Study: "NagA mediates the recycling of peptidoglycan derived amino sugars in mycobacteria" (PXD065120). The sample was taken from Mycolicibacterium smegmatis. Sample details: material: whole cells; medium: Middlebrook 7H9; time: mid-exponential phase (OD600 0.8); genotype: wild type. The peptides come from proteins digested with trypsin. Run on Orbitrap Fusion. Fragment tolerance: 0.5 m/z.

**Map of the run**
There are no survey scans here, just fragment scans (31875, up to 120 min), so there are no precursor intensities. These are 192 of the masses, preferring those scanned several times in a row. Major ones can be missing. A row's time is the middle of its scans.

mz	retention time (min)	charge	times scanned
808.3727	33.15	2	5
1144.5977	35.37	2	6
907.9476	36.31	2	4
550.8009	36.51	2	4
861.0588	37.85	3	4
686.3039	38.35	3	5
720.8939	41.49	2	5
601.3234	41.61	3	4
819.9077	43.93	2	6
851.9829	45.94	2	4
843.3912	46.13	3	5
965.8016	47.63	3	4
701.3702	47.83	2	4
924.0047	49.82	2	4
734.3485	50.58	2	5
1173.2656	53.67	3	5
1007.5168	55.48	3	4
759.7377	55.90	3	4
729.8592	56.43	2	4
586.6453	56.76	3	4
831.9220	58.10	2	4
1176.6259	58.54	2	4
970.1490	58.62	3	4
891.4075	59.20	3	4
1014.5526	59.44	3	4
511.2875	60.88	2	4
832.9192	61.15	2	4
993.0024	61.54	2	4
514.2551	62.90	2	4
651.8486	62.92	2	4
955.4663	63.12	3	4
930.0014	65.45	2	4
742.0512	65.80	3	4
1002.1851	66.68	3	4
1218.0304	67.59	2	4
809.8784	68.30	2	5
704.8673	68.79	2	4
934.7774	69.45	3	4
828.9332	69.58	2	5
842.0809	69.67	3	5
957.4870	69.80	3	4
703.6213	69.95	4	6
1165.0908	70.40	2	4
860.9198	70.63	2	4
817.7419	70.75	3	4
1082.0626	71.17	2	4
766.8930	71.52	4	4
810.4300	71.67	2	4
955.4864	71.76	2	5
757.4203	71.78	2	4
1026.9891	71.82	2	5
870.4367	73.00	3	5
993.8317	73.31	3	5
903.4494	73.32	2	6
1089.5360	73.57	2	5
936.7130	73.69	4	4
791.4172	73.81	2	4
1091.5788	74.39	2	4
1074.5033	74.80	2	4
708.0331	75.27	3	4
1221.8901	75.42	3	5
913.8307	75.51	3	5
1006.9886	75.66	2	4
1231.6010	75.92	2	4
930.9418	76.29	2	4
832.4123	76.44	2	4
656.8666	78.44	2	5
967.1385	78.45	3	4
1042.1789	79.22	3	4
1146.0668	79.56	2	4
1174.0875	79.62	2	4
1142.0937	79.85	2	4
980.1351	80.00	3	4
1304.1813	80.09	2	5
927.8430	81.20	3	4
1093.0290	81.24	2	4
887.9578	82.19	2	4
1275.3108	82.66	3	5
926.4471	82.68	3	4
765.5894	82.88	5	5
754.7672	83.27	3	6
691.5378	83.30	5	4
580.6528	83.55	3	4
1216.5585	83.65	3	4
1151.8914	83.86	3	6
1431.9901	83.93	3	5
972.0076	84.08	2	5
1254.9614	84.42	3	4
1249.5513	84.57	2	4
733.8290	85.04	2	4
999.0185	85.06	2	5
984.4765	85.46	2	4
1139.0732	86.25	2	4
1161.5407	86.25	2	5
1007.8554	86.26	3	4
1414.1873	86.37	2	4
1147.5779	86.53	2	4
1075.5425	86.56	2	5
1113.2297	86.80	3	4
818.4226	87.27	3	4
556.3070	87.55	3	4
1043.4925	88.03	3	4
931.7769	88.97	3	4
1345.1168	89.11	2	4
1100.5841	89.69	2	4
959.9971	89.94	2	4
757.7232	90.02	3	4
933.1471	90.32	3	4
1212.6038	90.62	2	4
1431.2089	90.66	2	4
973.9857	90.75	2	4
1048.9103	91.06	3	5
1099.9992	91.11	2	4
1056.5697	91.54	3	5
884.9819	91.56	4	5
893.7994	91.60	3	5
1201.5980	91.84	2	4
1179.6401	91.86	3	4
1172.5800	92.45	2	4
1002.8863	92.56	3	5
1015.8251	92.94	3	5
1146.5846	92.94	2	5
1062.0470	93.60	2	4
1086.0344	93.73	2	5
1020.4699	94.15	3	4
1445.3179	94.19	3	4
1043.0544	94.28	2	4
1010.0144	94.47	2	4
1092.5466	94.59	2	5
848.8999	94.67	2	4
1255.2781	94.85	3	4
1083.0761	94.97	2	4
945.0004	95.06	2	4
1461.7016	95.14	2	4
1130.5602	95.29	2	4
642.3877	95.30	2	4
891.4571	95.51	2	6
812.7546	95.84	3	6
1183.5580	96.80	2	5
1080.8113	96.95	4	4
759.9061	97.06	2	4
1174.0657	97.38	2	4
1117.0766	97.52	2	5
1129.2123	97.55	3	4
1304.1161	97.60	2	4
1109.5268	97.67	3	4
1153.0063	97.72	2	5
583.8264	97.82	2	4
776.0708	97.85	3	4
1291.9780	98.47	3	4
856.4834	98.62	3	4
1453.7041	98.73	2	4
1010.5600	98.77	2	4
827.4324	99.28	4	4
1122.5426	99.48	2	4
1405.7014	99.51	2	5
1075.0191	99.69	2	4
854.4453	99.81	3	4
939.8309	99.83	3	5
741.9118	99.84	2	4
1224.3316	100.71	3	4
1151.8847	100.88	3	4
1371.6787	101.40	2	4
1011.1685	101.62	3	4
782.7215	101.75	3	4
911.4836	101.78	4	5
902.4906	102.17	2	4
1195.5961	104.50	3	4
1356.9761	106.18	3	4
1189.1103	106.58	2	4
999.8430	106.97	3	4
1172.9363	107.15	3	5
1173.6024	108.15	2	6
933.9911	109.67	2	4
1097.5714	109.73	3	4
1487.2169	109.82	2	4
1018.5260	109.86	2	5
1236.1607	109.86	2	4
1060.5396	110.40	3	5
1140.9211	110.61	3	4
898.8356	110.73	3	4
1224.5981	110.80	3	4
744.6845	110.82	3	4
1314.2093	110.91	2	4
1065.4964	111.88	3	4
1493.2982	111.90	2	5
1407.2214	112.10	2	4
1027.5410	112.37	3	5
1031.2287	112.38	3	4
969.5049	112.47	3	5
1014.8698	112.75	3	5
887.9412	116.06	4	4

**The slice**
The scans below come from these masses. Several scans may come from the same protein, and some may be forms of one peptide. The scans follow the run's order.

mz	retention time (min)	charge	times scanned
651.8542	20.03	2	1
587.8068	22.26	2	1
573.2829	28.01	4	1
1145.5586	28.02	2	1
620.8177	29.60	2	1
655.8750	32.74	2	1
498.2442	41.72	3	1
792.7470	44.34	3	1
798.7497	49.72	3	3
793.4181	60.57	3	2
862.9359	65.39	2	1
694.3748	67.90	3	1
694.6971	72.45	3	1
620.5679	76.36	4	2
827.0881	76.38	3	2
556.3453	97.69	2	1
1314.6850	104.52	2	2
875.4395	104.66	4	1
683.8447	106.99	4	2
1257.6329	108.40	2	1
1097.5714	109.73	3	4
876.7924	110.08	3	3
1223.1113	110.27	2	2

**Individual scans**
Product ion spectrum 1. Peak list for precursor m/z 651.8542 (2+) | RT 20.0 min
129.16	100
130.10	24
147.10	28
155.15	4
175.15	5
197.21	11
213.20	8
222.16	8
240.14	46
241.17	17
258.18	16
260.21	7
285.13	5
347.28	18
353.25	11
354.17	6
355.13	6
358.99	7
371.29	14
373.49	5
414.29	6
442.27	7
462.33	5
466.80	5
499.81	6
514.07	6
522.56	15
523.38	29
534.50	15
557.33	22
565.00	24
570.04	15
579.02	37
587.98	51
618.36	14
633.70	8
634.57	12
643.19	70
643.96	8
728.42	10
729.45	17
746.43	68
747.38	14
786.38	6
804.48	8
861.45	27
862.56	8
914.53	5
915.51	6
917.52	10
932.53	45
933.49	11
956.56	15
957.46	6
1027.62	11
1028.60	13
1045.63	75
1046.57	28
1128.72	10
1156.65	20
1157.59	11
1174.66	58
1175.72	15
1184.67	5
Matches:
1) KELADQRDSLK [0.99]
From: Serine hydroxymethyltransferase (glyA, A0R2V7)
Fragment assignments:
m/z 147.10: y1
m/z 260.21: y2
m/z 347.28: y3
m/z 462.33: y4
m/z 618.36: y5
m/z 746.43: y6
m/z 861.45: y7
m/z 932.53: y8
m/z 466.80: y8^2
m/z 1045.63: y9
m/z 523.38: y9^2
m/z 1174.66: y10
m/z 587.98: y10^2
m/z 258.18: b2
m/z 371.29: b3
m/z 442.27: b4
m/z 557.33: b5
m/z 956.56: b8
m/z 1156.65: b10
m/z 129.16: y1-18
m/z 728.42: y6-18
m/z 729.45: y6-17
m/z 914.53: y8-18
m/z 915.51: y8-17
m/z 1027.62: y9-18
m/z 1028.60: y9-17
m/z 240.14: b2-18
m/z 353.25: b3-18
m/z 414.29: a4
m/z 579.02: b10^2 or y10-18^2
m/z 643.19: parent-18^2
m/z 747.38: y6+i
m/z 862.56: y7+i
m/z 933.49: y8+i
m/z 957.46: b8+i
m/z 1046.57: y9+i
m/z 1175.72: y10+i

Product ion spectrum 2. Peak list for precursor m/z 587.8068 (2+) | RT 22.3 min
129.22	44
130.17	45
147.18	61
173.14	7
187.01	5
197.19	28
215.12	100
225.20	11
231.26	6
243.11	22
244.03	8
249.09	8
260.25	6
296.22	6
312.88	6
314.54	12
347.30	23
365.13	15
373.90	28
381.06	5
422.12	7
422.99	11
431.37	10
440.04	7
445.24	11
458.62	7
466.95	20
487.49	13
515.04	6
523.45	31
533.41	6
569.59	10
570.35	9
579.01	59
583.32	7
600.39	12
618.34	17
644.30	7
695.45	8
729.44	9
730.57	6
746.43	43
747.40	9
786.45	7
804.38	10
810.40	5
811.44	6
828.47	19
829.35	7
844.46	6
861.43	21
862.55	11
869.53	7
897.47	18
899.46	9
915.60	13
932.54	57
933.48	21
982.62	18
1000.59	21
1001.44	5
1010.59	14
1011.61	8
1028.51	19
Compared with scan 1, the neutral mass is about 128.09 Da lighter. Shared peaks include that scan's y2, y3, y5, y6, y7, y8, y8^2 and y9^2. Moved by the same mass: that scan's b3 to 243.11 (b2 here), b8 to 828.47 (b7 here), b10 to 1028.51 (b9 here).
Matches:
1) ELADQRDSLK [0.99]
From: Serine hydroxymethyltransferase (glyA, A0R2V7)
Fragment assignments:
m/z 147.18: y1
m/z 260.25: y2
m/z 347.30: y3
m/z 618.34: y5
m/z 746.43: y6
m/z 373.90: y6^2
m/z 861.43: y7
m/z 431.37: y7^2
m/z 932.54: y8
m/z 466.95: y8^2
m/z 523.45: y9^2
m/z 243.11: b2
m/z 828.47: b7
m/z 1028.51: b9
m/z 129.22: y1-18
m/z 130.17: y1-17
m/z 445.24: y4-17
m/z 600.39: y5-18
m/z 729.44: y6-17
m/z 844.46: y7-17
m/z 225.20: b2-18
m/z 296.22: b3-18
m/z 695.45: b6-18
m/z 810.40: b7-18
m/z 811.44: b7-17
m/z 897.47: b8-18
m/z 1010.59: b9-18
m/z 215.12: a2
m/z 579.01: parent-18^2
m/z 747.40: y6+i
m/z 829.35: b7+i
m/z 862.55: y7+i
m/z 933.48: y8+i
m/z 1011.61: b9-18+i

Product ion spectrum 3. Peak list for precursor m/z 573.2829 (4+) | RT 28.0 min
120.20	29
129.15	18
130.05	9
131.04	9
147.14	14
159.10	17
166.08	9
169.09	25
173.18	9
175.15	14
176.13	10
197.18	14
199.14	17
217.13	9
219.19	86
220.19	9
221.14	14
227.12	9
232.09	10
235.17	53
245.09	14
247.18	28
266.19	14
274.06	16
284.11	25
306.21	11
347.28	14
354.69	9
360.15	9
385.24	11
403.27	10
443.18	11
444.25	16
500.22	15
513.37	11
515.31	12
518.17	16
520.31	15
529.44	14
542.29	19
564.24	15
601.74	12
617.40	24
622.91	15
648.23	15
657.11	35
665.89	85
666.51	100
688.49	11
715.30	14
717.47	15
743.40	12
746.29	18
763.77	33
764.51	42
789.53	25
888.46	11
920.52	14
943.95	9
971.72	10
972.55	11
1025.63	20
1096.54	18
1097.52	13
Matches:
1) VFTGDEDPVPHAHVTTTTTHK [0.99]
From: Serine hydroxymethyltransferase (glyA, A0R2V7)
Fragment assignments:
m/z 147.14: y1
m/z 284.11: y2
m/z 385.24: y3
m/z 688.49: y6
m/z 789.53: y7
m/z 888.46: y8
m/z 1025.63: y9
m/z 513.37: y9^2
m/z 1096.54: y10
m/z 617.40: y11^2
m/z 665.89: y12^2
m/z 763.77: y14^2
m/z 247.18: b2
m/z 520.31: b5
m/z 529.44: b10^2
m/z 129.15: y1-18
m/z 266.19: y2-18
m/z 657.11: y12-18^2
m/z 746.29: b7-18
m/z 219.19: a2
m/z 120.20: F immonium
m/z 1097.52: y10+i

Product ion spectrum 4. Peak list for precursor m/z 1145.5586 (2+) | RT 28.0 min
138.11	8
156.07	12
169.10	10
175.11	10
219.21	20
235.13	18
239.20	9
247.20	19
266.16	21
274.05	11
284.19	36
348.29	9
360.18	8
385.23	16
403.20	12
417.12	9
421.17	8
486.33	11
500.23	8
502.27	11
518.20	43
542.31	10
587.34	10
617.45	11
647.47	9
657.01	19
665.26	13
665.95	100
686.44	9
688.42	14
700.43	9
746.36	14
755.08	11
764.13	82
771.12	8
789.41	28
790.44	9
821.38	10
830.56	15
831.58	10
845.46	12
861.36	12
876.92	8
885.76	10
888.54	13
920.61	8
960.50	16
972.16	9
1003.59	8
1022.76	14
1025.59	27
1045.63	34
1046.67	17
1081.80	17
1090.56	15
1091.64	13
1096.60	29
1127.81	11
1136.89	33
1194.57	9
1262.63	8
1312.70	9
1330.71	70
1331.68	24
The same neutral mass as scan 3, at another charge and at about the same time. Shared peaks include scan 3's y6, y7, y8, y9, y10, y11^2, y12^2 and y14^2.
Matches:
1) VFTGDEDPVPHAHVTTTTTHK [0.99]
From: Serine hydroxymethyltransferase (glyA, A0R2V7)
Fragment assignments:
m/z 284.19: y2
m/z 385.23: y3
m/z 486.33: y4
m/z 587.34: y5
m/z 688.42: y6
m/z 789.41: y7
m/z 888.54: y8
m/z 1025.59: y9
m/z 1096.60: y10
m/z 617.45: y11^2
m/z 1330.71: y12
m/z 665.95: y12^2
m/z 764.13: y14^2
m/z 821.38: y15^2
m/z 972.16: y18^2
m/z 1022.76: y19^2
m/z 247.20: b2
m/z 348.29: b3
m/z 861.36: b8
m/z 960.50: b9
m/z 1194.57: b11
m/z 266.16: y2-18
m/z 1312.70: y12-18
m/z 876.92: y16-18^2
m/z 502.27: b5-18
m/z 746.36: b7-18
m/z 219.21: a2
m/z 1136.89: parent-18^2
m/z 790.44: y7+i
m/z 1331.68: y12+i

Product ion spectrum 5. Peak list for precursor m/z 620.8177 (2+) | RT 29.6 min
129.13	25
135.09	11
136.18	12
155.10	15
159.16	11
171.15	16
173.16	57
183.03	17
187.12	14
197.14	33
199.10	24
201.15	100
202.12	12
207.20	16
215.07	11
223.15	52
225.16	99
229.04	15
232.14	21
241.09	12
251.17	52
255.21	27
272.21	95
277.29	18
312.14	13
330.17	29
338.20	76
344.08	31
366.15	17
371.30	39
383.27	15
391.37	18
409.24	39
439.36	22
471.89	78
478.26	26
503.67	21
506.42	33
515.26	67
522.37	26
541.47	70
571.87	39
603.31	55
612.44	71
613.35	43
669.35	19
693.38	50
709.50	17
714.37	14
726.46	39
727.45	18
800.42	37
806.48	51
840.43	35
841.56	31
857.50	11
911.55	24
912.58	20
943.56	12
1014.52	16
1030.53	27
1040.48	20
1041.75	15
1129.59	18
Matches:
1) AEEANNAGLVPR [0.99]
From: Metal-dependent phosphohydrolase, HD subdomain (MSMEG_3357, A0QXM6)
Fragment assignments:
m/z 272.21: y2
m/z 371.30: y3
m/z 541.47: y5
m/z 612.44: y6
m/z 726.46: y7
m/z 840.43: y8
m/z 911.55: y9
m/z 1040.48: y10
m/z 201.15: b2
m/z 330.17: b3
m/z 515.26: b5
m/z 255.21: y2-17
m/z 183.03: b2-18
m/z 312.14: b3-18
m/z 383.27: b4-18
m/z 173.16: a2
m/z 727.45: y7+i

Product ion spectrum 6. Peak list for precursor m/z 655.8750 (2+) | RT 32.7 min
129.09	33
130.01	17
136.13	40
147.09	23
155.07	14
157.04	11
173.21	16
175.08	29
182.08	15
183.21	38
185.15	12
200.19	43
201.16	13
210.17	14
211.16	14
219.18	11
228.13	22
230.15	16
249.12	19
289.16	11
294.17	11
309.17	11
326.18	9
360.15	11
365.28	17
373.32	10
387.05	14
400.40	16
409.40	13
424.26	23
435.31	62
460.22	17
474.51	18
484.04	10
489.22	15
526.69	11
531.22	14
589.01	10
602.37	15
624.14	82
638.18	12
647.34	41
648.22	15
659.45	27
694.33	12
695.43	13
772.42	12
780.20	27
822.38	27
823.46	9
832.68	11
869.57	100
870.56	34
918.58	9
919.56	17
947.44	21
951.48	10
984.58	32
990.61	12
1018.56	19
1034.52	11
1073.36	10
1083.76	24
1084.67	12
Matches:
1) QVVDPLKEQVR [0.99]
From: Acyl-CoA dehydrogenase (MSMEG_4826, A0R1P4)
Fragment assignments:
m/z 175.08: y1
m/z 531.22: y4
m/z 659.45: y5
m/z 772.42: y6
m/z 869.57: y7
m/z 435.31: y7^2
m/z 984.58: y8
m/z 1083.76: y9
m/z 228.13: b2
m/z 157.04: y1-18
m/z 210.17: b2-18
m/z 211.16: b2-17
m/z 309.17: b3-18
m/z 424.26: b4-18
m/z 200.19: a2
m/z 870.56: y7+i
m/z 1084.67: y9+i

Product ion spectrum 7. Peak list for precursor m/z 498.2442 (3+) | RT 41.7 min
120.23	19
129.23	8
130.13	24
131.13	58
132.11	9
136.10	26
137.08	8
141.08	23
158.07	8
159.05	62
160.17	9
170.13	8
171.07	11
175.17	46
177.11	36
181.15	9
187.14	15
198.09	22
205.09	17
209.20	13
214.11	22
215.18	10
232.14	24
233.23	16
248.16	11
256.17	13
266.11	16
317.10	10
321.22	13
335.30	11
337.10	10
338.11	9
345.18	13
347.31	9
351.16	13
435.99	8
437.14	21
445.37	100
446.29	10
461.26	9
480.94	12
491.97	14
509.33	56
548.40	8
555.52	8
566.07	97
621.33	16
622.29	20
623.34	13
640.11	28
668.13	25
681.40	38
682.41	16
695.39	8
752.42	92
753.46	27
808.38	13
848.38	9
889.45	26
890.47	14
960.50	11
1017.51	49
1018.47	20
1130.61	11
Matches:
1) GTGFLGAHADEVYR [0.99]
From: Serine--tRNA ligase (serS, A0R638)
Fragment assignments:
m/z 175.17: y1
m/z 437.14: y3
m/z 681.40: y5
m/z 752.42: y6
m/z 889.45: y7
m/z 445.37: y7^2
m/z 960.50: y8
m/z 480.94: y8^2
m/z 1017.51: y9
m/z 509.33: y9^2
m/z 1130.61: y10
m/z 566.07: y10^2
m/z 668.13: y12^2
m/z 159.05: b2
m/z 158.07: y1-17
m/z 548.40: y4-18
m/z 141.08: b2-18
m/z 198.09: b3-18
m/z 345.18: b4-18
m/z 131.13: a2
m/z 321.22: y2-17 or y8^3
m/z 120.23: F immonium
m/z 136.10: Y immonium
m/z 682.41: y5+i
m/z 753.46: y6+i
m/z 890.47: y7+i
m/z 1018.47: y9+i

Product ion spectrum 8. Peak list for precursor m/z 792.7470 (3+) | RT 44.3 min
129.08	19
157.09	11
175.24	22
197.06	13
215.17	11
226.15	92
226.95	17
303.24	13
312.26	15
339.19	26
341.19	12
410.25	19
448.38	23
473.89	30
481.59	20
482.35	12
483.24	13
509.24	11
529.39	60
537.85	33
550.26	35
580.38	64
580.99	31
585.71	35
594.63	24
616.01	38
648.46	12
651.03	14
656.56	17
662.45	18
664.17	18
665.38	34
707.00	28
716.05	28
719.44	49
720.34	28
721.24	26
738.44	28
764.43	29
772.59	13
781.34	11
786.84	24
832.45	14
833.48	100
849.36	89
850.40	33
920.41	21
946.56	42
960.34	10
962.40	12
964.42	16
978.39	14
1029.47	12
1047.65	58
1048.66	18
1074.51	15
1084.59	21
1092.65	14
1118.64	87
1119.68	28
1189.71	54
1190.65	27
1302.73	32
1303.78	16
Matches:
1) YRDDNGKPQIAATLNGTLATTR [0.99]
From: Serine--tRNA ligase (serS, A0R638)
Fragment assignments:
m/z 175.24: y1
m/z 448.38: y4
m/z 662.45: y6
m/z 719.44: y7
m/z 833.48: y8
m/z 946.56: y9
m/z 1047.65: y10
m/z 1118.64: y11
m/z 1189.71: y12
m/z 1302.73: y13
m/z 764.43: y15^2
m/z 738.44: y21^3
m/z 550.26: b4
m/z 664.17: b5
m/z 849.36: b7
m/z 1074.51: b9
m/z 537.85: b9^2
m/z 665.38: b12^2
m/z 772.59: b14^2
m/z 157.09: y1-18
m/z 303.24: b2-17
m/z 832.45: b7-17
m/z 656.56: b12-18^2
m/z 1092.65: b21-18^2
m/z 473.89: b8^2 or y9^2
m/z 707.00: b13-18^2 or y14-18^2
m/z 716.05: y14^2 or b13^2
m/z 786.84: parent-18^3
m/z 720.34: y7+i
m/z 850.40: b7+i
m/z 1048.66: y10+i
m/z 1119.68: y11+i
m/z 1190.65: y12+i
m/z 1303.78: y13+i

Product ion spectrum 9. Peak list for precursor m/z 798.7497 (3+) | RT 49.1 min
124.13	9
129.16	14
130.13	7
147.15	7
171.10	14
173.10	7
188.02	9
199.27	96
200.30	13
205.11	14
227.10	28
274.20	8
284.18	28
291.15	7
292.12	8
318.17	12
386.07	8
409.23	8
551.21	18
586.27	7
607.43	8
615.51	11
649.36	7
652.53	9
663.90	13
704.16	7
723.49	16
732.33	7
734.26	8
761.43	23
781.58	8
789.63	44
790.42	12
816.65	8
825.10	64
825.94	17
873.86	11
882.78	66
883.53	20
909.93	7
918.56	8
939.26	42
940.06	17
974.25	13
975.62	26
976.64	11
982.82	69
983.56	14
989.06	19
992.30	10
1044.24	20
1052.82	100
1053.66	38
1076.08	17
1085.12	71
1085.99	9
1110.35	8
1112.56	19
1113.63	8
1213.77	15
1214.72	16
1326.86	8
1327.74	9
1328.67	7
Matches:
1) LLGM[Oxidation]SLDAGGHLTHGFRPNISGK [0.99]
From: Serine hydroxymethyltransferase (glyA, A0R2V7)
Fragment assignments:
m/z 147.15: y1
m/z 291.15: y3
m/z 615.51: y6
m/z 918.56: y8
m/z 975.62: y9
m/z 1112.56: y10
m/z 1213.77: y11
m/z 607.43: y11^2
m/z 1326.86: y12
m/z 663.90: y12^2
m/z 732.33: y13^2
m/z 789.63: y15^2
m/z 825.10: y16^2
m/z 882.78: y17^2
m/z 982.82: y19^2
m/z 227.10: b2
m/z 284.18: b3
m/z 409.23: b8^2
m/z 1052.82: b20^2
m/z 129.16: y1-18
m/z 274.20: y3-17
m/z 199.27: a2
m/z 723.49: y21^3 or y13-18^2
m/z 939.26: y18^2 or b18^2
m/z 976.64: y9+i
m/z 1113.63: y10+i

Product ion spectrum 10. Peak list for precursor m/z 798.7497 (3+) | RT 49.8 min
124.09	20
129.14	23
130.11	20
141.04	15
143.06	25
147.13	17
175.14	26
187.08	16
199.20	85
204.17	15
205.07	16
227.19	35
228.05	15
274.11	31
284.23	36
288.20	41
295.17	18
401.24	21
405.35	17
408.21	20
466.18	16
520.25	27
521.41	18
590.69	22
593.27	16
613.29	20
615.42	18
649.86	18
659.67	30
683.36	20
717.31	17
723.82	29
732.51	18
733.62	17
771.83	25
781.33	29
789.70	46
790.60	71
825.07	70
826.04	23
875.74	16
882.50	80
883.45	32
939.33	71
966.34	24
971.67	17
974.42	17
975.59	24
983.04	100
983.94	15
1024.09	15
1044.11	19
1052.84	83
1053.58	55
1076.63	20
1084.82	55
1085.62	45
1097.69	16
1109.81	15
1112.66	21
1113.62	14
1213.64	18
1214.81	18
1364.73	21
Same precursor as scan 9. The peaks in common include that scan's y6, y9, y10, y11, y13^2, y15^2, y16^2 and y17^2.
Matches:
1) LLGM[Oxidation]SLDAGGHLTHGFRPNISGK [0.99]
From: Serine hydroxymethyltransferase (glyA, A0R2V7)
Fragment assignments:
m/z 147.13: y1
m/z 204.17: y2
m/z 615.42: y6
m/z 975.59: y9
m/z 1112.66: y10
m/z 1213.64: y11
m/z 405.35: y11^3
m/z 732.51: y13^2
m/z 789.70: y15^2
m/z 825.07: y16^2
m/z 882.50: y17^2
m/z 1084.82: y21^2
m/z 227.19: b2
m/z 284.23: b3
m/z 1052.84: b20^2
m/z 129.14: y1-18
m/z 187.08: y2-17
m/z 613.29: b6-18
m/z 199.20: a2
m/z 939.33: y18^2 or b18^2
m/z 1113.62: y10+i

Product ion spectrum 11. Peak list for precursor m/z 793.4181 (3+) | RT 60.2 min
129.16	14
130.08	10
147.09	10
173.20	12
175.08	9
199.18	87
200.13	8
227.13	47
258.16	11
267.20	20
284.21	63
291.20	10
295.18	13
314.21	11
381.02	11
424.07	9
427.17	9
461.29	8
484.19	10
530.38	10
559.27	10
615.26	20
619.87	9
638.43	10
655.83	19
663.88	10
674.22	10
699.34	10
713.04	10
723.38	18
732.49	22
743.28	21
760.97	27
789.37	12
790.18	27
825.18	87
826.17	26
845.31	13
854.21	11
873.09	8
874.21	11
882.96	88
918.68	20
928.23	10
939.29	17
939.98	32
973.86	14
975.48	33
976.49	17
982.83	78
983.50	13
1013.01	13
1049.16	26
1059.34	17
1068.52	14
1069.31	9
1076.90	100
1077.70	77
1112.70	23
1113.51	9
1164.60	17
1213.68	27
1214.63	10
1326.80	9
Compared with scan 9, this peptide measures about 15.99 Da lighter. The peaks in common include scan 9's y10, y11, y12, y12^2, y13^2, y15^2, y16^2 and y19^2.
Matches:
1) LLGMSLDAGGHLTHGFRPNISGK [0.99]
From: Serine hydroxymethyltransferase (glyA, A0R2V7)
Fragment assignments:
m/z 147.09: y1
m/z 291.20: y3
m/z 918.68: y8
m/z 975.48: y9
m/z 1112.70: y10
m/z 1213.68: y11
m/z 1326.80: y12
m/z 663.88: y12^2
m/z 732.49: y13^2
m/z 760.97: y14^2
m/z 789.37: y15^2
m/z 825.18: y16^2
m/z 939.29: y18^2
m/z 982.83: y19^2
m/z 699.34: y20^3
m/z 1076.90: y21^2
m/z 227.13: b2
m/z 284.21: b3
m/z 129.16: y1-18
m/z 484.19: b5-18
m/z 199.18: a2
m/z 615.26: y6 or b6
m/z 976.49: y9+i
m/z 1113.51: y10+i
m/z 1214.63: y11+i

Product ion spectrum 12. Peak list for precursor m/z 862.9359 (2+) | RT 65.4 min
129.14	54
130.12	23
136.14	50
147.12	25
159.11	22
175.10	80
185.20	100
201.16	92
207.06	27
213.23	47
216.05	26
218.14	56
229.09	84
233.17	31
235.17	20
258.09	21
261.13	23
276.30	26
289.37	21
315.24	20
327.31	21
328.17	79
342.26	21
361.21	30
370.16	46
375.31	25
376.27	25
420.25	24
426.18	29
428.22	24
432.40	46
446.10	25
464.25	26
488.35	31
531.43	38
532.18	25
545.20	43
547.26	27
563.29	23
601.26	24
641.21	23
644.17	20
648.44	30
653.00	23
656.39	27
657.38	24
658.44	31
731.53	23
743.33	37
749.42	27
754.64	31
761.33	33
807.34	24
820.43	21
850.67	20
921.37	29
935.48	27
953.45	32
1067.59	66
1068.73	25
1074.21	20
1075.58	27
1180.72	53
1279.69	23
Matches:
1) GC[Carbamidomethyl]PMVLGGPLSHVMAAK [0.99]
From: Serine hydroxymethyltransferase (glyA, A0R2V7)
Fragment assignments:
m/z 147.12: y1
m/z 289.37: y3
m/z 420.25: y4
m/z 656.39: y6
m/z 743.33: y7
m/z 953.45: y9
m/z 1067.59: y11
m/z 1180.72: y12
m/z 1279.69: y13
m/z 315.24: b3
m/z 446.10: b4
m/z 545.20: b5
m/z 658.44: b6
m/z 129.14: y1-18
m/z 935.48: y9-18
m/z 428.22: b4-18
m/z 218.14: y2 or b2
m/z 754.64: y15^2 or b15^2
m/z 1068.73: y11+i

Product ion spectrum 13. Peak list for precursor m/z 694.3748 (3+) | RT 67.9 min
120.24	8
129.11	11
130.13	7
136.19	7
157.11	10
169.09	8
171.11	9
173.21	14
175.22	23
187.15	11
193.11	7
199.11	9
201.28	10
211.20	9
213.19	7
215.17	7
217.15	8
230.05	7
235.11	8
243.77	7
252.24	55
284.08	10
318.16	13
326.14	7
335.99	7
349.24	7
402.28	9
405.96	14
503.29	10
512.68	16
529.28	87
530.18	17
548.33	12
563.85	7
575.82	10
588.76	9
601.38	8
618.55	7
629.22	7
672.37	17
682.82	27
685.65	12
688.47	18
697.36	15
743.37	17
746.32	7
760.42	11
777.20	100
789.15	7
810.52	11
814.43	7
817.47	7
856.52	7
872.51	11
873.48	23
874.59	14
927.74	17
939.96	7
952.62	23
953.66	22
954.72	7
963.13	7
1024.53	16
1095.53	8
Matches:
1) ARGEDPALVDALLAADTARR [0.99]
From: Serine--tRNA ligase (serS, A0R638)
Fragment assignments:
m/z 175.22: y1
m/z 402.28: y3
m/z 503.29: y4
m/z 252.24: y4^2
m/z 760.42: y7
m/z 873.48: y8
m/z 777.20: y15^2
m/z 927.74: y18^2
m/z 529.28: b5
m/z 697.36: b7
m/z 349.24: b7^2
m/z 810.52: b8
m/z 405.96: b8^2
m/z 1024.53: b10
m/z 1095.53: b11
m/z 548.33: b11^2
m/z 157.11: y1-18
m/z 601.38: y5-17
m/z 672.37: y6-17
m/z 743.37: y7-17
m/z 856.52: y8-17
m/z 211.20: b2-17
m/z 530.18: b5+i
m/z 874.59: y8+i

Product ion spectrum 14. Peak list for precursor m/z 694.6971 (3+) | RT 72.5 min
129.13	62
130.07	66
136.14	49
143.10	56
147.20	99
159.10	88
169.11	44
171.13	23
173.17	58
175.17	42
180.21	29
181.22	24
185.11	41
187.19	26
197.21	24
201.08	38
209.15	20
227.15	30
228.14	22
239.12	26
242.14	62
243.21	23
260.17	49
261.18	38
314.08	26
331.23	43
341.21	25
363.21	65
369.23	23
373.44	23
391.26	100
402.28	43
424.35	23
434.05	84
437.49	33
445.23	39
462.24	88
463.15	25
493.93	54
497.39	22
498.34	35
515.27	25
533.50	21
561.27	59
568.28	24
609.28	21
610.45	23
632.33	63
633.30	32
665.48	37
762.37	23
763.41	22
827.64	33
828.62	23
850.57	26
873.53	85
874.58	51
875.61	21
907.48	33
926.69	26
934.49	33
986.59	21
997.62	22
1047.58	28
Matches:
1) GLWATHLGPELGGQGYGQLK [0.90]
From: Acyl-CoA dehydrogenase (MSMEG_4826, A0R1P4)
Fragment assignments:
m/z 147.20: y1
m/z 260.17: y2
m/z 445.23: y4
m/z 665.48: y6
m/z 850.57: y8
m/z 907.48: y9
m/z 171.13: b2
m/z 129.13: y1-18
m/z 242.14: y2-18
m/z 143.10: a2
m/z 136.14: Y immonium
m/z 159.10: W immonium

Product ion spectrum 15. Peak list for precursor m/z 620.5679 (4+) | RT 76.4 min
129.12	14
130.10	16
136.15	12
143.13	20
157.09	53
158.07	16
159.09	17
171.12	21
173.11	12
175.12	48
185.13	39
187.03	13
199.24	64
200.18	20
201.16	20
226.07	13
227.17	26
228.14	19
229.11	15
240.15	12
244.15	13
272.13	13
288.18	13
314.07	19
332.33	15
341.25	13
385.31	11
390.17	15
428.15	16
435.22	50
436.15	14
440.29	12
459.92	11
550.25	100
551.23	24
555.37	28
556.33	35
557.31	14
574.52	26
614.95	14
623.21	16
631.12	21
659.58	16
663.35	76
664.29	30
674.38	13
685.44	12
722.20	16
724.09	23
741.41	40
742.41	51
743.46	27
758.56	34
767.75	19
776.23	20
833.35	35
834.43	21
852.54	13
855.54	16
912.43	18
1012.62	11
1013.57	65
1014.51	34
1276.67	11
Matches:
1) AIENPKDHLELGESLGLIDMER [0.99]
From: Serine--tRNA ligase (serS, A0R638)
Fragment assignments:
m/z 175.12: y1
m/z 435.22: y3
m/z 550.25: y4
m/z 663.35: y5
m/z 332.33: y5^2
m/z 833.35: y7
m/z 185.13: b2
m/z 314.07: b3
m/z 428.15: b4
m/z 574.52: b10^2
m/z 631.12: b11^2
m/z 659.58: b12^2
m/z 724.09: b13^2
m/z 852.54: b16^2
m/z 758.56: b14-18^2
m/z 157.09: a2 or y1-18
m/z 436.15: y3+i
m/z 551.23: y4+i
m/z 664.29: y5+i
m/z 834.43: y7+i

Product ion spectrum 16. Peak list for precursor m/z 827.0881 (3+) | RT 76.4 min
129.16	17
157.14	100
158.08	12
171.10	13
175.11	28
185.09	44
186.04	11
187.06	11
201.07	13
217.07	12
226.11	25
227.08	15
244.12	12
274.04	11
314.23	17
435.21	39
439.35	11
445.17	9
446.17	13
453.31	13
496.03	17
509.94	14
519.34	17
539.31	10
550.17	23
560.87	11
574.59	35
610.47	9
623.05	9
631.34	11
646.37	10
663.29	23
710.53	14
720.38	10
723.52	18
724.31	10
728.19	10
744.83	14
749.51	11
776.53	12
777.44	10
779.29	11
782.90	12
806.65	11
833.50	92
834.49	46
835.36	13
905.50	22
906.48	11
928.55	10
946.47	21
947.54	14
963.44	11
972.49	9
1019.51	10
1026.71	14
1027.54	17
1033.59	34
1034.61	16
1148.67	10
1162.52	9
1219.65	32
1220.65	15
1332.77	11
Same neutral mass as scan 15, in a different charge state and at about the same time. The peaks in common include scan 15's b2, b3, b10^2, y1, y3, y4, y5 and y7.
Matches:
1) AIENPKDHLELGESLGLIDMER [0.99]
From: Serine--tRNA ligase (serS, A0R638)
Fragment assignments:
m/z 175.11: y1
m/z 435.21: y3
m/z 550.17: y4
m/z 663.29: y5
m/z 776.53: y6
m/z 833.50: y7
m/z 946.47: y8
m/z 1033.59: y9
m/z 1162.52: y10
m/z 1219.65: y11
m/z 610.47: y11^2
m/z 1332.77: y12
m/z 1026.71: y18^2
m/z 185.09: b2
m/z 314.23: b3
m/z 905.50: b8
m/z 453.31: b8^2
m/z 509.94: b9^2
m/z 574.59: b10^2
m/z 928.55: y8-18
m/z 157.14: a2 or y1-18
m/z 834.49: y7+i
m/z 906.48: b8+i
m/z 947.54: y8+i
m/z 1034.61: y9+i
m/z 1220.65: y11+i

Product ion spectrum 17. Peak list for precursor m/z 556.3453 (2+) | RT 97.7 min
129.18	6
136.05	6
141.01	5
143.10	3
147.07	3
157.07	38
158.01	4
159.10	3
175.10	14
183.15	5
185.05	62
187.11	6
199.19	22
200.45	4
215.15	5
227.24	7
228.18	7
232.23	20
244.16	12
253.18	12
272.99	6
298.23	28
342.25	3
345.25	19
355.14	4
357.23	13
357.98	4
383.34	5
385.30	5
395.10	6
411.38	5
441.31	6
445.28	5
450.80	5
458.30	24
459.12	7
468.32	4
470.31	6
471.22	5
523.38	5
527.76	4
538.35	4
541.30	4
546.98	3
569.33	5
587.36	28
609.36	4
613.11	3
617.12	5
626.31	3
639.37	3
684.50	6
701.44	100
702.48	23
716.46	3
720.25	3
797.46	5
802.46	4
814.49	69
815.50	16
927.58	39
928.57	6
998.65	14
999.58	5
Matches:
1) LALLNEILGR [0.99]
From: Acyl-CoA dehydrogenase (MSMEG_4826, A0R1P4)
Fragment assignments:
m/z 175.10: y1
m/z 232.23: y2
m/z 345.25: y3
m/z 458.30: y4
m/z 587.36: y5
m/z 701.44: y6
m/z 814.49: y7
m/z 927.58: y8
m/z 998.65: y9
m/z 185.05: b2
m/z 298.23: b3
m/z 411.38: b4
m/z 215.15: y2-17
m/z 441.31: y4-17
m/z 569.33: y5-18
m/z 797.46: y7-17
m/z 157.07: a2
m/z 383.34: a4
m/z 459.12: y4+i
m/z 702.48: y6+i
m/z 815.50: y7+i
m/z 928.57: y8+i
m/z 999.58: y9+i

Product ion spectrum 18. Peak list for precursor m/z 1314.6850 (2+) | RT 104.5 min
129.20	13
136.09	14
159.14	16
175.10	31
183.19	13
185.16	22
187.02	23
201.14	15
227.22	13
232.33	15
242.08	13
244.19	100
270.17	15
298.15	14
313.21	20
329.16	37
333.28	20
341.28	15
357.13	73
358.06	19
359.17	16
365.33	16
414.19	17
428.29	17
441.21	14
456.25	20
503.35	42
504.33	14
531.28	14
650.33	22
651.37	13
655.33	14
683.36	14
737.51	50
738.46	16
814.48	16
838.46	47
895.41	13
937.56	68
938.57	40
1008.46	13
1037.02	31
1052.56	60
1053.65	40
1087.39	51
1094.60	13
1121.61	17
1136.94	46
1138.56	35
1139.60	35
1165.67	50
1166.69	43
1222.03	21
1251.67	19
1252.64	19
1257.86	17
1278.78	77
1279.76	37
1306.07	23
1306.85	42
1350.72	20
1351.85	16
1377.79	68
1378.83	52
Matches:
1) DAGLVTGGTDNHIVLLDVTSFGLTGR [0.99]
From: Serine hydroxymethyltransferase (glyA, A0R2V7)
Fragment assignments:
m/z 175.10: y1
m/z 232.33: y2
m/z 333.28: y3
m/z 503.35: y5
m/z 650.33: y6
m/z 737.51: y7
m/z 838.46: y8
m/z 937.56: y9
m/z 1052.56: y10
m/z 1165.67: y11
m/z 1278.78: y12
m/z 1377.79: y13
m/z 814.48: y15^2
m/z 1037.02: y20^2
m/z 1087.39: y21^2
m/z 1136.94: y22^2
m/z 187.02: b2
m/z 244.19: b3
m/z 357.13: b4
m/z 456.25: b5
m/z 1138.56: b12
m/z 1251.67: b13
m/z 1350.72: b14
m/z 1121.61: b12-17
m/z 159.14: a2
m/z 428.29: a5 or y4-18
m/z 358.06: b4+i
m/z 504.33: y5+i
m/z 738.46: y7+i
m/z 938.57: y9+i
m/z 1053.65: y10+i
m/z 1166.69: y11+i
m/z 1279.76: y12+i
m/z 1351.85: b14+i
m/z 1378.83: y13+i

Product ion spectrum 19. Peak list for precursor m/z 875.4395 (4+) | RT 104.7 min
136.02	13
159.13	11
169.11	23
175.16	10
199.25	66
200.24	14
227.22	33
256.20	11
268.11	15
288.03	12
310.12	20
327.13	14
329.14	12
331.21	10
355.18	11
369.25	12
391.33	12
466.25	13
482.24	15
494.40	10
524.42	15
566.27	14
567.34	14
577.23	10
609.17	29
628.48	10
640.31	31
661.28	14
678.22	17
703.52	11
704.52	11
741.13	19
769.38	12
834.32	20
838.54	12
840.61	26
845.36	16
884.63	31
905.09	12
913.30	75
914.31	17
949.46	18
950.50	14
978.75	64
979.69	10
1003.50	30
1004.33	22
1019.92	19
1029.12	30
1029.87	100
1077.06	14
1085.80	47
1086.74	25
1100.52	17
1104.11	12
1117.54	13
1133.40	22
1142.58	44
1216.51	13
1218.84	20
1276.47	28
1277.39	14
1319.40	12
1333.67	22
Matches:
1) LIASENYASPAVLLTMGTWFSDKYAEGTIGHR [0.99]
From: Serine hydroxymethyltransferase (glyA, A0R2V7)
Fragment assignments:
m/z 175.16: y1
m/z 369.25: y3
m/z 482.24: y4
m/z 640.31: y6
m/z 769.38: y7
m/z 1003.50: y9
m/z 1333.67: y12
m/z 884.63: y15^2
m/z 913.30: y16^2
m/z 978.75: y17^2
m/z 1029.12: y18^2
m/z 1085.80: y19^2
m/z 1319.40: y24^2
m/z 227.22: b2
m/z 628.48: b6
m/z 949.46: b9
m/z 1117.54: b11
m/z 1216.51: b12
m/z 1100.52: b11-17
m/z 199.25: a2
m/z 566.27: y5-17 or y10^2
m/z 136.02: Y immonium
m/z 159.13: W immonium
m/z 950.50: b9+i
m/z 1004.33: y9+i

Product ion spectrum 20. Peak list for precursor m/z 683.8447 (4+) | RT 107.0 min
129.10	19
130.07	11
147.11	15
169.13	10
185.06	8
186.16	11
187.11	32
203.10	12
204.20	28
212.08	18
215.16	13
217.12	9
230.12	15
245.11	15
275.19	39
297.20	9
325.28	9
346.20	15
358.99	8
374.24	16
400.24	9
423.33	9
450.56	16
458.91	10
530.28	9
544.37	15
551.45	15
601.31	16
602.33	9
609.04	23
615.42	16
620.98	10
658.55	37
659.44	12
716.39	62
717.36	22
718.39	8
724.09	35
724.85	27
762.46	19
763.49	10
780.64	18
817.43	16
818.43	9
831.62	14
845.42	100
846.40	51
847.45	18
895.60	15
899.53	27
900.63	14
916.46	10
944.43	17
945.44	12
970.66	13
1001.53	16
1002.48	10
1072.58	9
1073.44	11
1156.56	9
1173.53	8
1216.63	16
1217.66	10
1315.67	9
Matches:
1) MREIADEVGATLMVDMAHFAGLVAGK [0.99]
From: Serine hydroxymethyltransferase (glyA, A0R2V7)
Fragment assignments:
m/z 147.11: y1
m/z 204.20: y2
m/z 275.19: y3
m/z 374.24: y4
m/z 544.37: y6
m/z 615.42: y7
m/z 762.46: y8
m/z 899.53: y9
m/z 970.66: y10
m/z 551.45: y11^2
m/z 1216.63: y12
m/z 609.04: y12^2
m/z 1315.67: y13
m/z 658.55: y13^2
m/z 724.09: y14^2
m/z 780.64: y15^2
m/z 530.28: b4
m/z 601.31: b5
m/z 716.39: b6
m/z 845.42: b7
m/z 423.33: b7^2
m/z 944.43: b8
m/z 1001.53: b9
m/z 1072.58: b10
m/z 1173.53: b11
m/z 129.10: y1-18
m/z 186.16: y2-18
m/z 187.11: y2-17
m/z 1156.56: b11-17
m/z 817.43: a7
m/z 916.46: a8
m/z 717.36: b6+i
m/z 763.49: y8+i
m/z 846.40: b7+i
m/z 900.63: y9+i
m/z 945.44: b8+i
m/z 1002.48: b9+i
m/z 1217.66: y12+i

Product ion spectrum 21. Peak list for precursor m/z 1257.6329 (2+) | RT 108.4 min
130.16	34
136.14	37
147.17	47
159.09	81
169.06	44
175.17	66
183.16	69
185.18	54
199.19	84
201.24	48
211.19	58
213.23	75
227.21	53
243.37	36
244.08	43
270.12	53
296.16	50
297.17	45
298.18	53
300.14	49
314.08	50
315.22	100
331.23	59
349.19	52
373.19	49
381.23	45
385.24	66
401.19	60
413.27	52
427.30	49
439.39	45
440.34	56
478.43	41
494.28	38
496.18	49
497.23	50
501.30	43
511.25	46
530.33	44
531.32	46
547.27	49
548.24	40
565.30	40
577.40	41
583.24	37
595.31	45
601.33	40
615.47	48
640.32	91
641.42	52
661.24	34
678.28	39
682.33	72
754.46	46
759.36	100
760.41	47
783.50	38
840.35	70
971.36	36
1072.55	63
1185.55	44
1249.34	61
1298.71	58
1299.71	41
Matches:
1) LIASENYASPAVLLTMGTWFSDK [0.99]
From: Serine hydroxymethyltransferase (glyA, A0R2V7)
Fragment assignments:
m/z 147.17: y1
m/z 349.19: y3
m/z 496.18: y4
m/z 682.33: y5
m/z 840.35: y7
m/z 971.36: y8
m/z 1072.55: y9
m/z 1185.55: y10
m/z 1298.71: y11
m/z 227.21: b2
m/z 298.18: b3
m/z 385.24: b4
m/z 199.19: a2
m/z 783.50: y6 or y14^2
m/z 136.14: Y immonium
m/z 159.09: W immonium
m/z 1299.71: y11+i

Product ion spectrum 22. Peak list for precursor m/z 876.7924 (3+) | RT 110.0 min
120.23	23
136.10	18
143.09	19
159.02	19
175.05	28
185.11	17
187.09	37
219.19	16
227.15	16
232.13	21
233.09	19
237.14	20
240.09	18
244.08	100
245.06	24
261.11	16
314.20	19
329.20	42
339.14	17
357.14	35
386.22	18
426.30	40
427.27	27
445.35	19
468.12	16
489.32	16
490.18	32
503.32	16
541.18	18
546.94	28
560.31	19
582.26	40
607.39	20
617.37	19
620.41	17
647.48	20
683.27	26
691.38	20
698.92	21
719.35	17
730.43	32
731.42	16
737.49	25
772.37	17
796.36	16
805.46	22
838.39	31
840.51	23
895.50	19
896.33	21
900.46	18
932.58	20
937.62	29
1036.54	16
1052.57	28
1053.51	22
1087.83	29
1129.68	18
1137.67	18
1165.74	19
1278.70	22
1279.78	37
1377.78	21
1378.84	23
The same neutral mass as scan 18, at another charge, but 5 min later. Recurring here: that scan's y5, y7, y8, y10, y11, y12, y13 and y20^2.
Matches:
1) DAGLVTGGTDNHIVLLDVTSFGLTGR [0.99]
From: Serine hydroxymethyltransferase (glyA, A0R2V7)
Fragment assignments:
m/z 175.05: y1
m/z 232.13: y2
m/z 503.32: y5
m/z 737.49: y7
m/z 838.39: y8
m/z 1052.57: y10
m/z 1165.74: y11
m/z 1278.70: y12
m/z 1377.78: y13
m/z 1036.54: y20^2
m/z 691.38: y20^3
m/z 187.09: b2
m/z 244.08: b3
m/z 357.14: b4
m/z 772.37: b9
m/z 805.46: y15-18^2
m/z 339.14: b4-18
m/z 617.37: b13-18^2
m/z 159.02: a2
m/z 329.20: a4
m/z 937.62: y9 or b19-18^2
m/z 1053.51: y10+i

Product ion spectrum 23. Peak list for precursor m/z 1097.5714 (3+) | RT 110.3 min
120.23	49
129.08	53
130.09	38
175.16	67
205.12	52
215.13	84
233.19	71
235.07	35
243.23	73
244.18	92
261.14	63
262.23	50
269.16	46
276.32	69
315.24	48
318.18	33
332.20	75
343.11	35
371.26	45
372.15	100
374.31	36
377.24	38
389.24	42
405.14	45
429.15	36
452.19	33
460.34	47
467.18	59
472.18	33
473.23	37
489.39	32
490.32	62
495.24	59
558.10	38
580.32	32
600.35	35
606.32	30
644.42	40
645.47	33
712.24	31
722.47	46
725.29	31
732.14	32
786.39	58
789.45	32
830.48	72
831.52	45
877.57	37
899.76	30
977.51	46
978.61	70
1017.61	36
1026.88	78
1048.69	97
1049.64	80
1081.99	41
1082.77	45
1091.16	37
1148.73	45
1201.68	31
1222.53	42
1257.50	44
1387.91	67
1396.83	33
Matches:
1) ELFGAPYAYVQPHSGIDANLVAFWAILATR [0.90]
From: Serine hydroxymethyltransferase (glyA, A0R2V7)
Fragment assignments:
m/z 175.16: y1
m/z 276.32: y2
m/z 460.34: y4
m/z 644.42: y6
m/z 830.48: y7
m/z 977.51: y8
m/z 1048.69: y9
m/z 1026.88: y19^2
m/z 1257.50: y23^2
m/z 243.23: b2
m/z 215.13: a2
m/z 120.23: F immonium
m/z 831.52: y7+i
m/z 1049.64: y9+i

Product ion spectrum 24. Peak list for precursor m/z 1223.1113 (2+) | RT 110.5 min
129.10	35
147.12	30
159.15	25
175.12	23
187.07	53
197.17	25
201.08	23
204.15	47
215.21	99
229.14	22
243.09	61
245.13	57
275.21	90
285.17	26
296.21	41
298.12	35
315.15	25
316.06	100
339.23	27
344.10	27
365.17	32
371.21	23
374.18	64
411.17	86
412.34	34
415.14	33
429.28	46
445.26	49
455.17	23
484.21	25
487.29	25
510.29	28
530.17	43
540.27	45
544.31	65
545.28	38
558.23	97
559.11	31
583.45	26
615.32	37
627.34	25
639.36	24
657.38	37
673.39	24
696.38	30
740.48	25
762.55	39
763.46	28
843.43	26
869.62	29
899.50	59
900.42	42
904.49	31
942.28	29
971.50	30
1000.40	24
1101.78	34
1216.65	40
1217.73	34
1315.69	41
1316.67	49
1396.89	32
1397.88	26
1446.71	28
Against scan 20, the neutral mass is about 287.14 Da lighter. The peaks in common include that scan's y3, y4, y6, y7, y8, y9, y12 and y13. Shifted by that mass: scan 20's b4 to 243.09 (b2 here), b6 to 429.28 (b4 here), b7 to 558.23 (b5 here), b8 to 657.38 (b6 here).
Matches:
1) EIADEVGATLMVDMAHFAGLVAGK [0.99]
From: Serine hydroxymethyltransferase (glyA, A0R2V7)
Fragment assignments:
m/z 147.12: y1
m/z 204.15: y2
m/z 275.21: y3
m/z 374.18: y4
m/z 487.29: y5
m/z 544.31: y6
m/z 615.32: y7
m/z 762.55: y8
m/z 899.50: y9
m/z 1216.65: y12
m/z 1315.69: y13
m/z 1446.71: y14
m/z 243.09: b2
m/z 429.28: b4
m/z 558.23: b5
m/z 657.38: b6
m/z 129.10: y1-18
m/z 296.21: b3-18
m/z 411.17: b4-18
m/z 540.27: b5-18
m/z 639.36: b6-18
m/z 696.38: b7-18
m/z 215.21: a2
m/z 971.50: a10
m/z 412.34: b4-18+i
m/z 559.11: b5+i
m/z 900.42: y9+i
m/z 1217.73: y12+i

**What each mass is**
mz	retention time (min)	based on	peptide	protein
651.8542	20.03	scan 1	KELADQRDSLK	glyA
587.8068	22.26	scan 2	ELADQRDSLK	glyA
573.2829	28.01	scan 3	VFTGDEDPVPHAHVTTTTTHK	glyA
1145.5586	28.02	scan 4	VFTGDEDPVPHAHVTTTTTHK	glyA
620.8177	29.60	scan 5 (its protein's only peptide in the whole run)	AEEANNAGLVPR	Metal-dependent phosphohydrolase, HD subdomain (A0QXM6) (rests on one peptide)
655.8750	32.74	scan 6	QVVDPLKEQVR	Acyl-CoA dehydrogenase (A0R1P4)
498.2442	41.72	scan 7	GTGFLGAHADEVYR	serS
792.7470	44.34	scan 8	YRDDNGKPQIAATLNGTLATTR	serS
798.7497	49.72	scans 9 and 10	LLGM[Oxidation]SLDAGGHLTHGFRPNISGK	glyA
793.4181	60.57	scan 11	LLGMSLDAGGHLTHGFRPNISGK	glyA
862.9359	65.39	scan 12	GC[Carbamidomethyl]PMVLGGPLSHVMAAK	glyA
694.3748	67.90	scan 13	ARGEDPALVDALLAADTARR	serS
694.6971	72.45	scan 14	GLWATHLGPELGGQGYGQLK	Acyl-CoA dehydrogenase (A0R1P4)
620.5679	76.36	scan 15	AIENPKDHLELGESLGLIDMER	serS
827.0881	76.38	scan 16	AIENPKDHLELGESLGLIDMER	serS
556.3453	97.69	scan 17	LALLNEILGR	Acyl-CoA dehydrogenase (A0R1P4)
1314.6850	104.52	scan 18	DAGLVTGGTDNHIVLLDVTSFGLTGR	glyA
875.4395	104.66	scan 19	LIASENYASPAVLLTMGTWFSDKYAEGTIGHR	glyA
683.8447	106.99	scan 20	MREIADEVGATLMVDMAHFAGLVAGK	glyA
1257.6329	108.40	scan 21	LIASENYASPAVLLTMGTWFSDK	glyA
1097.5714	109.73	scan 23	ELFGAPYAYVQPHSGIDANLVAFWAILATR	glyA
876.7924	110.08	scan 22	DAGLVTGGTDNHIVLLDVTSFGLTGR	glyA
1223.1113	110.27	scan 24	EIADEVGATLMVDMAHFAGLVAGK	glyA

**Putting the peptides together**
- Scans 1, 2, 3, 4, 9, 10, 11, 12, 18, 19, 20, 21, 22, 23 and 24: 11 peptides of Serine hydroxymethyltransferase (glyA, A0R2V7). These scans cover residues 48-90, 111-140, 174-196, 245-291, 314-330 and 364-389 of its 490 residues.
- Scans 6, 14 and 17: 3 peptides of Acyl-CoA dehydrogenase (MSMEG_4826, A0R1P4). These scans cover residues 47-57 and 60-89 of its 433 residues.
- Scans 7, 8, 13, 15 and 16: 4 peptides of Serine--tRNA ligase (serS, A0R638). These scans cover residues 20-39, 129-150, 202-215 and 363-384 of its 417 residues.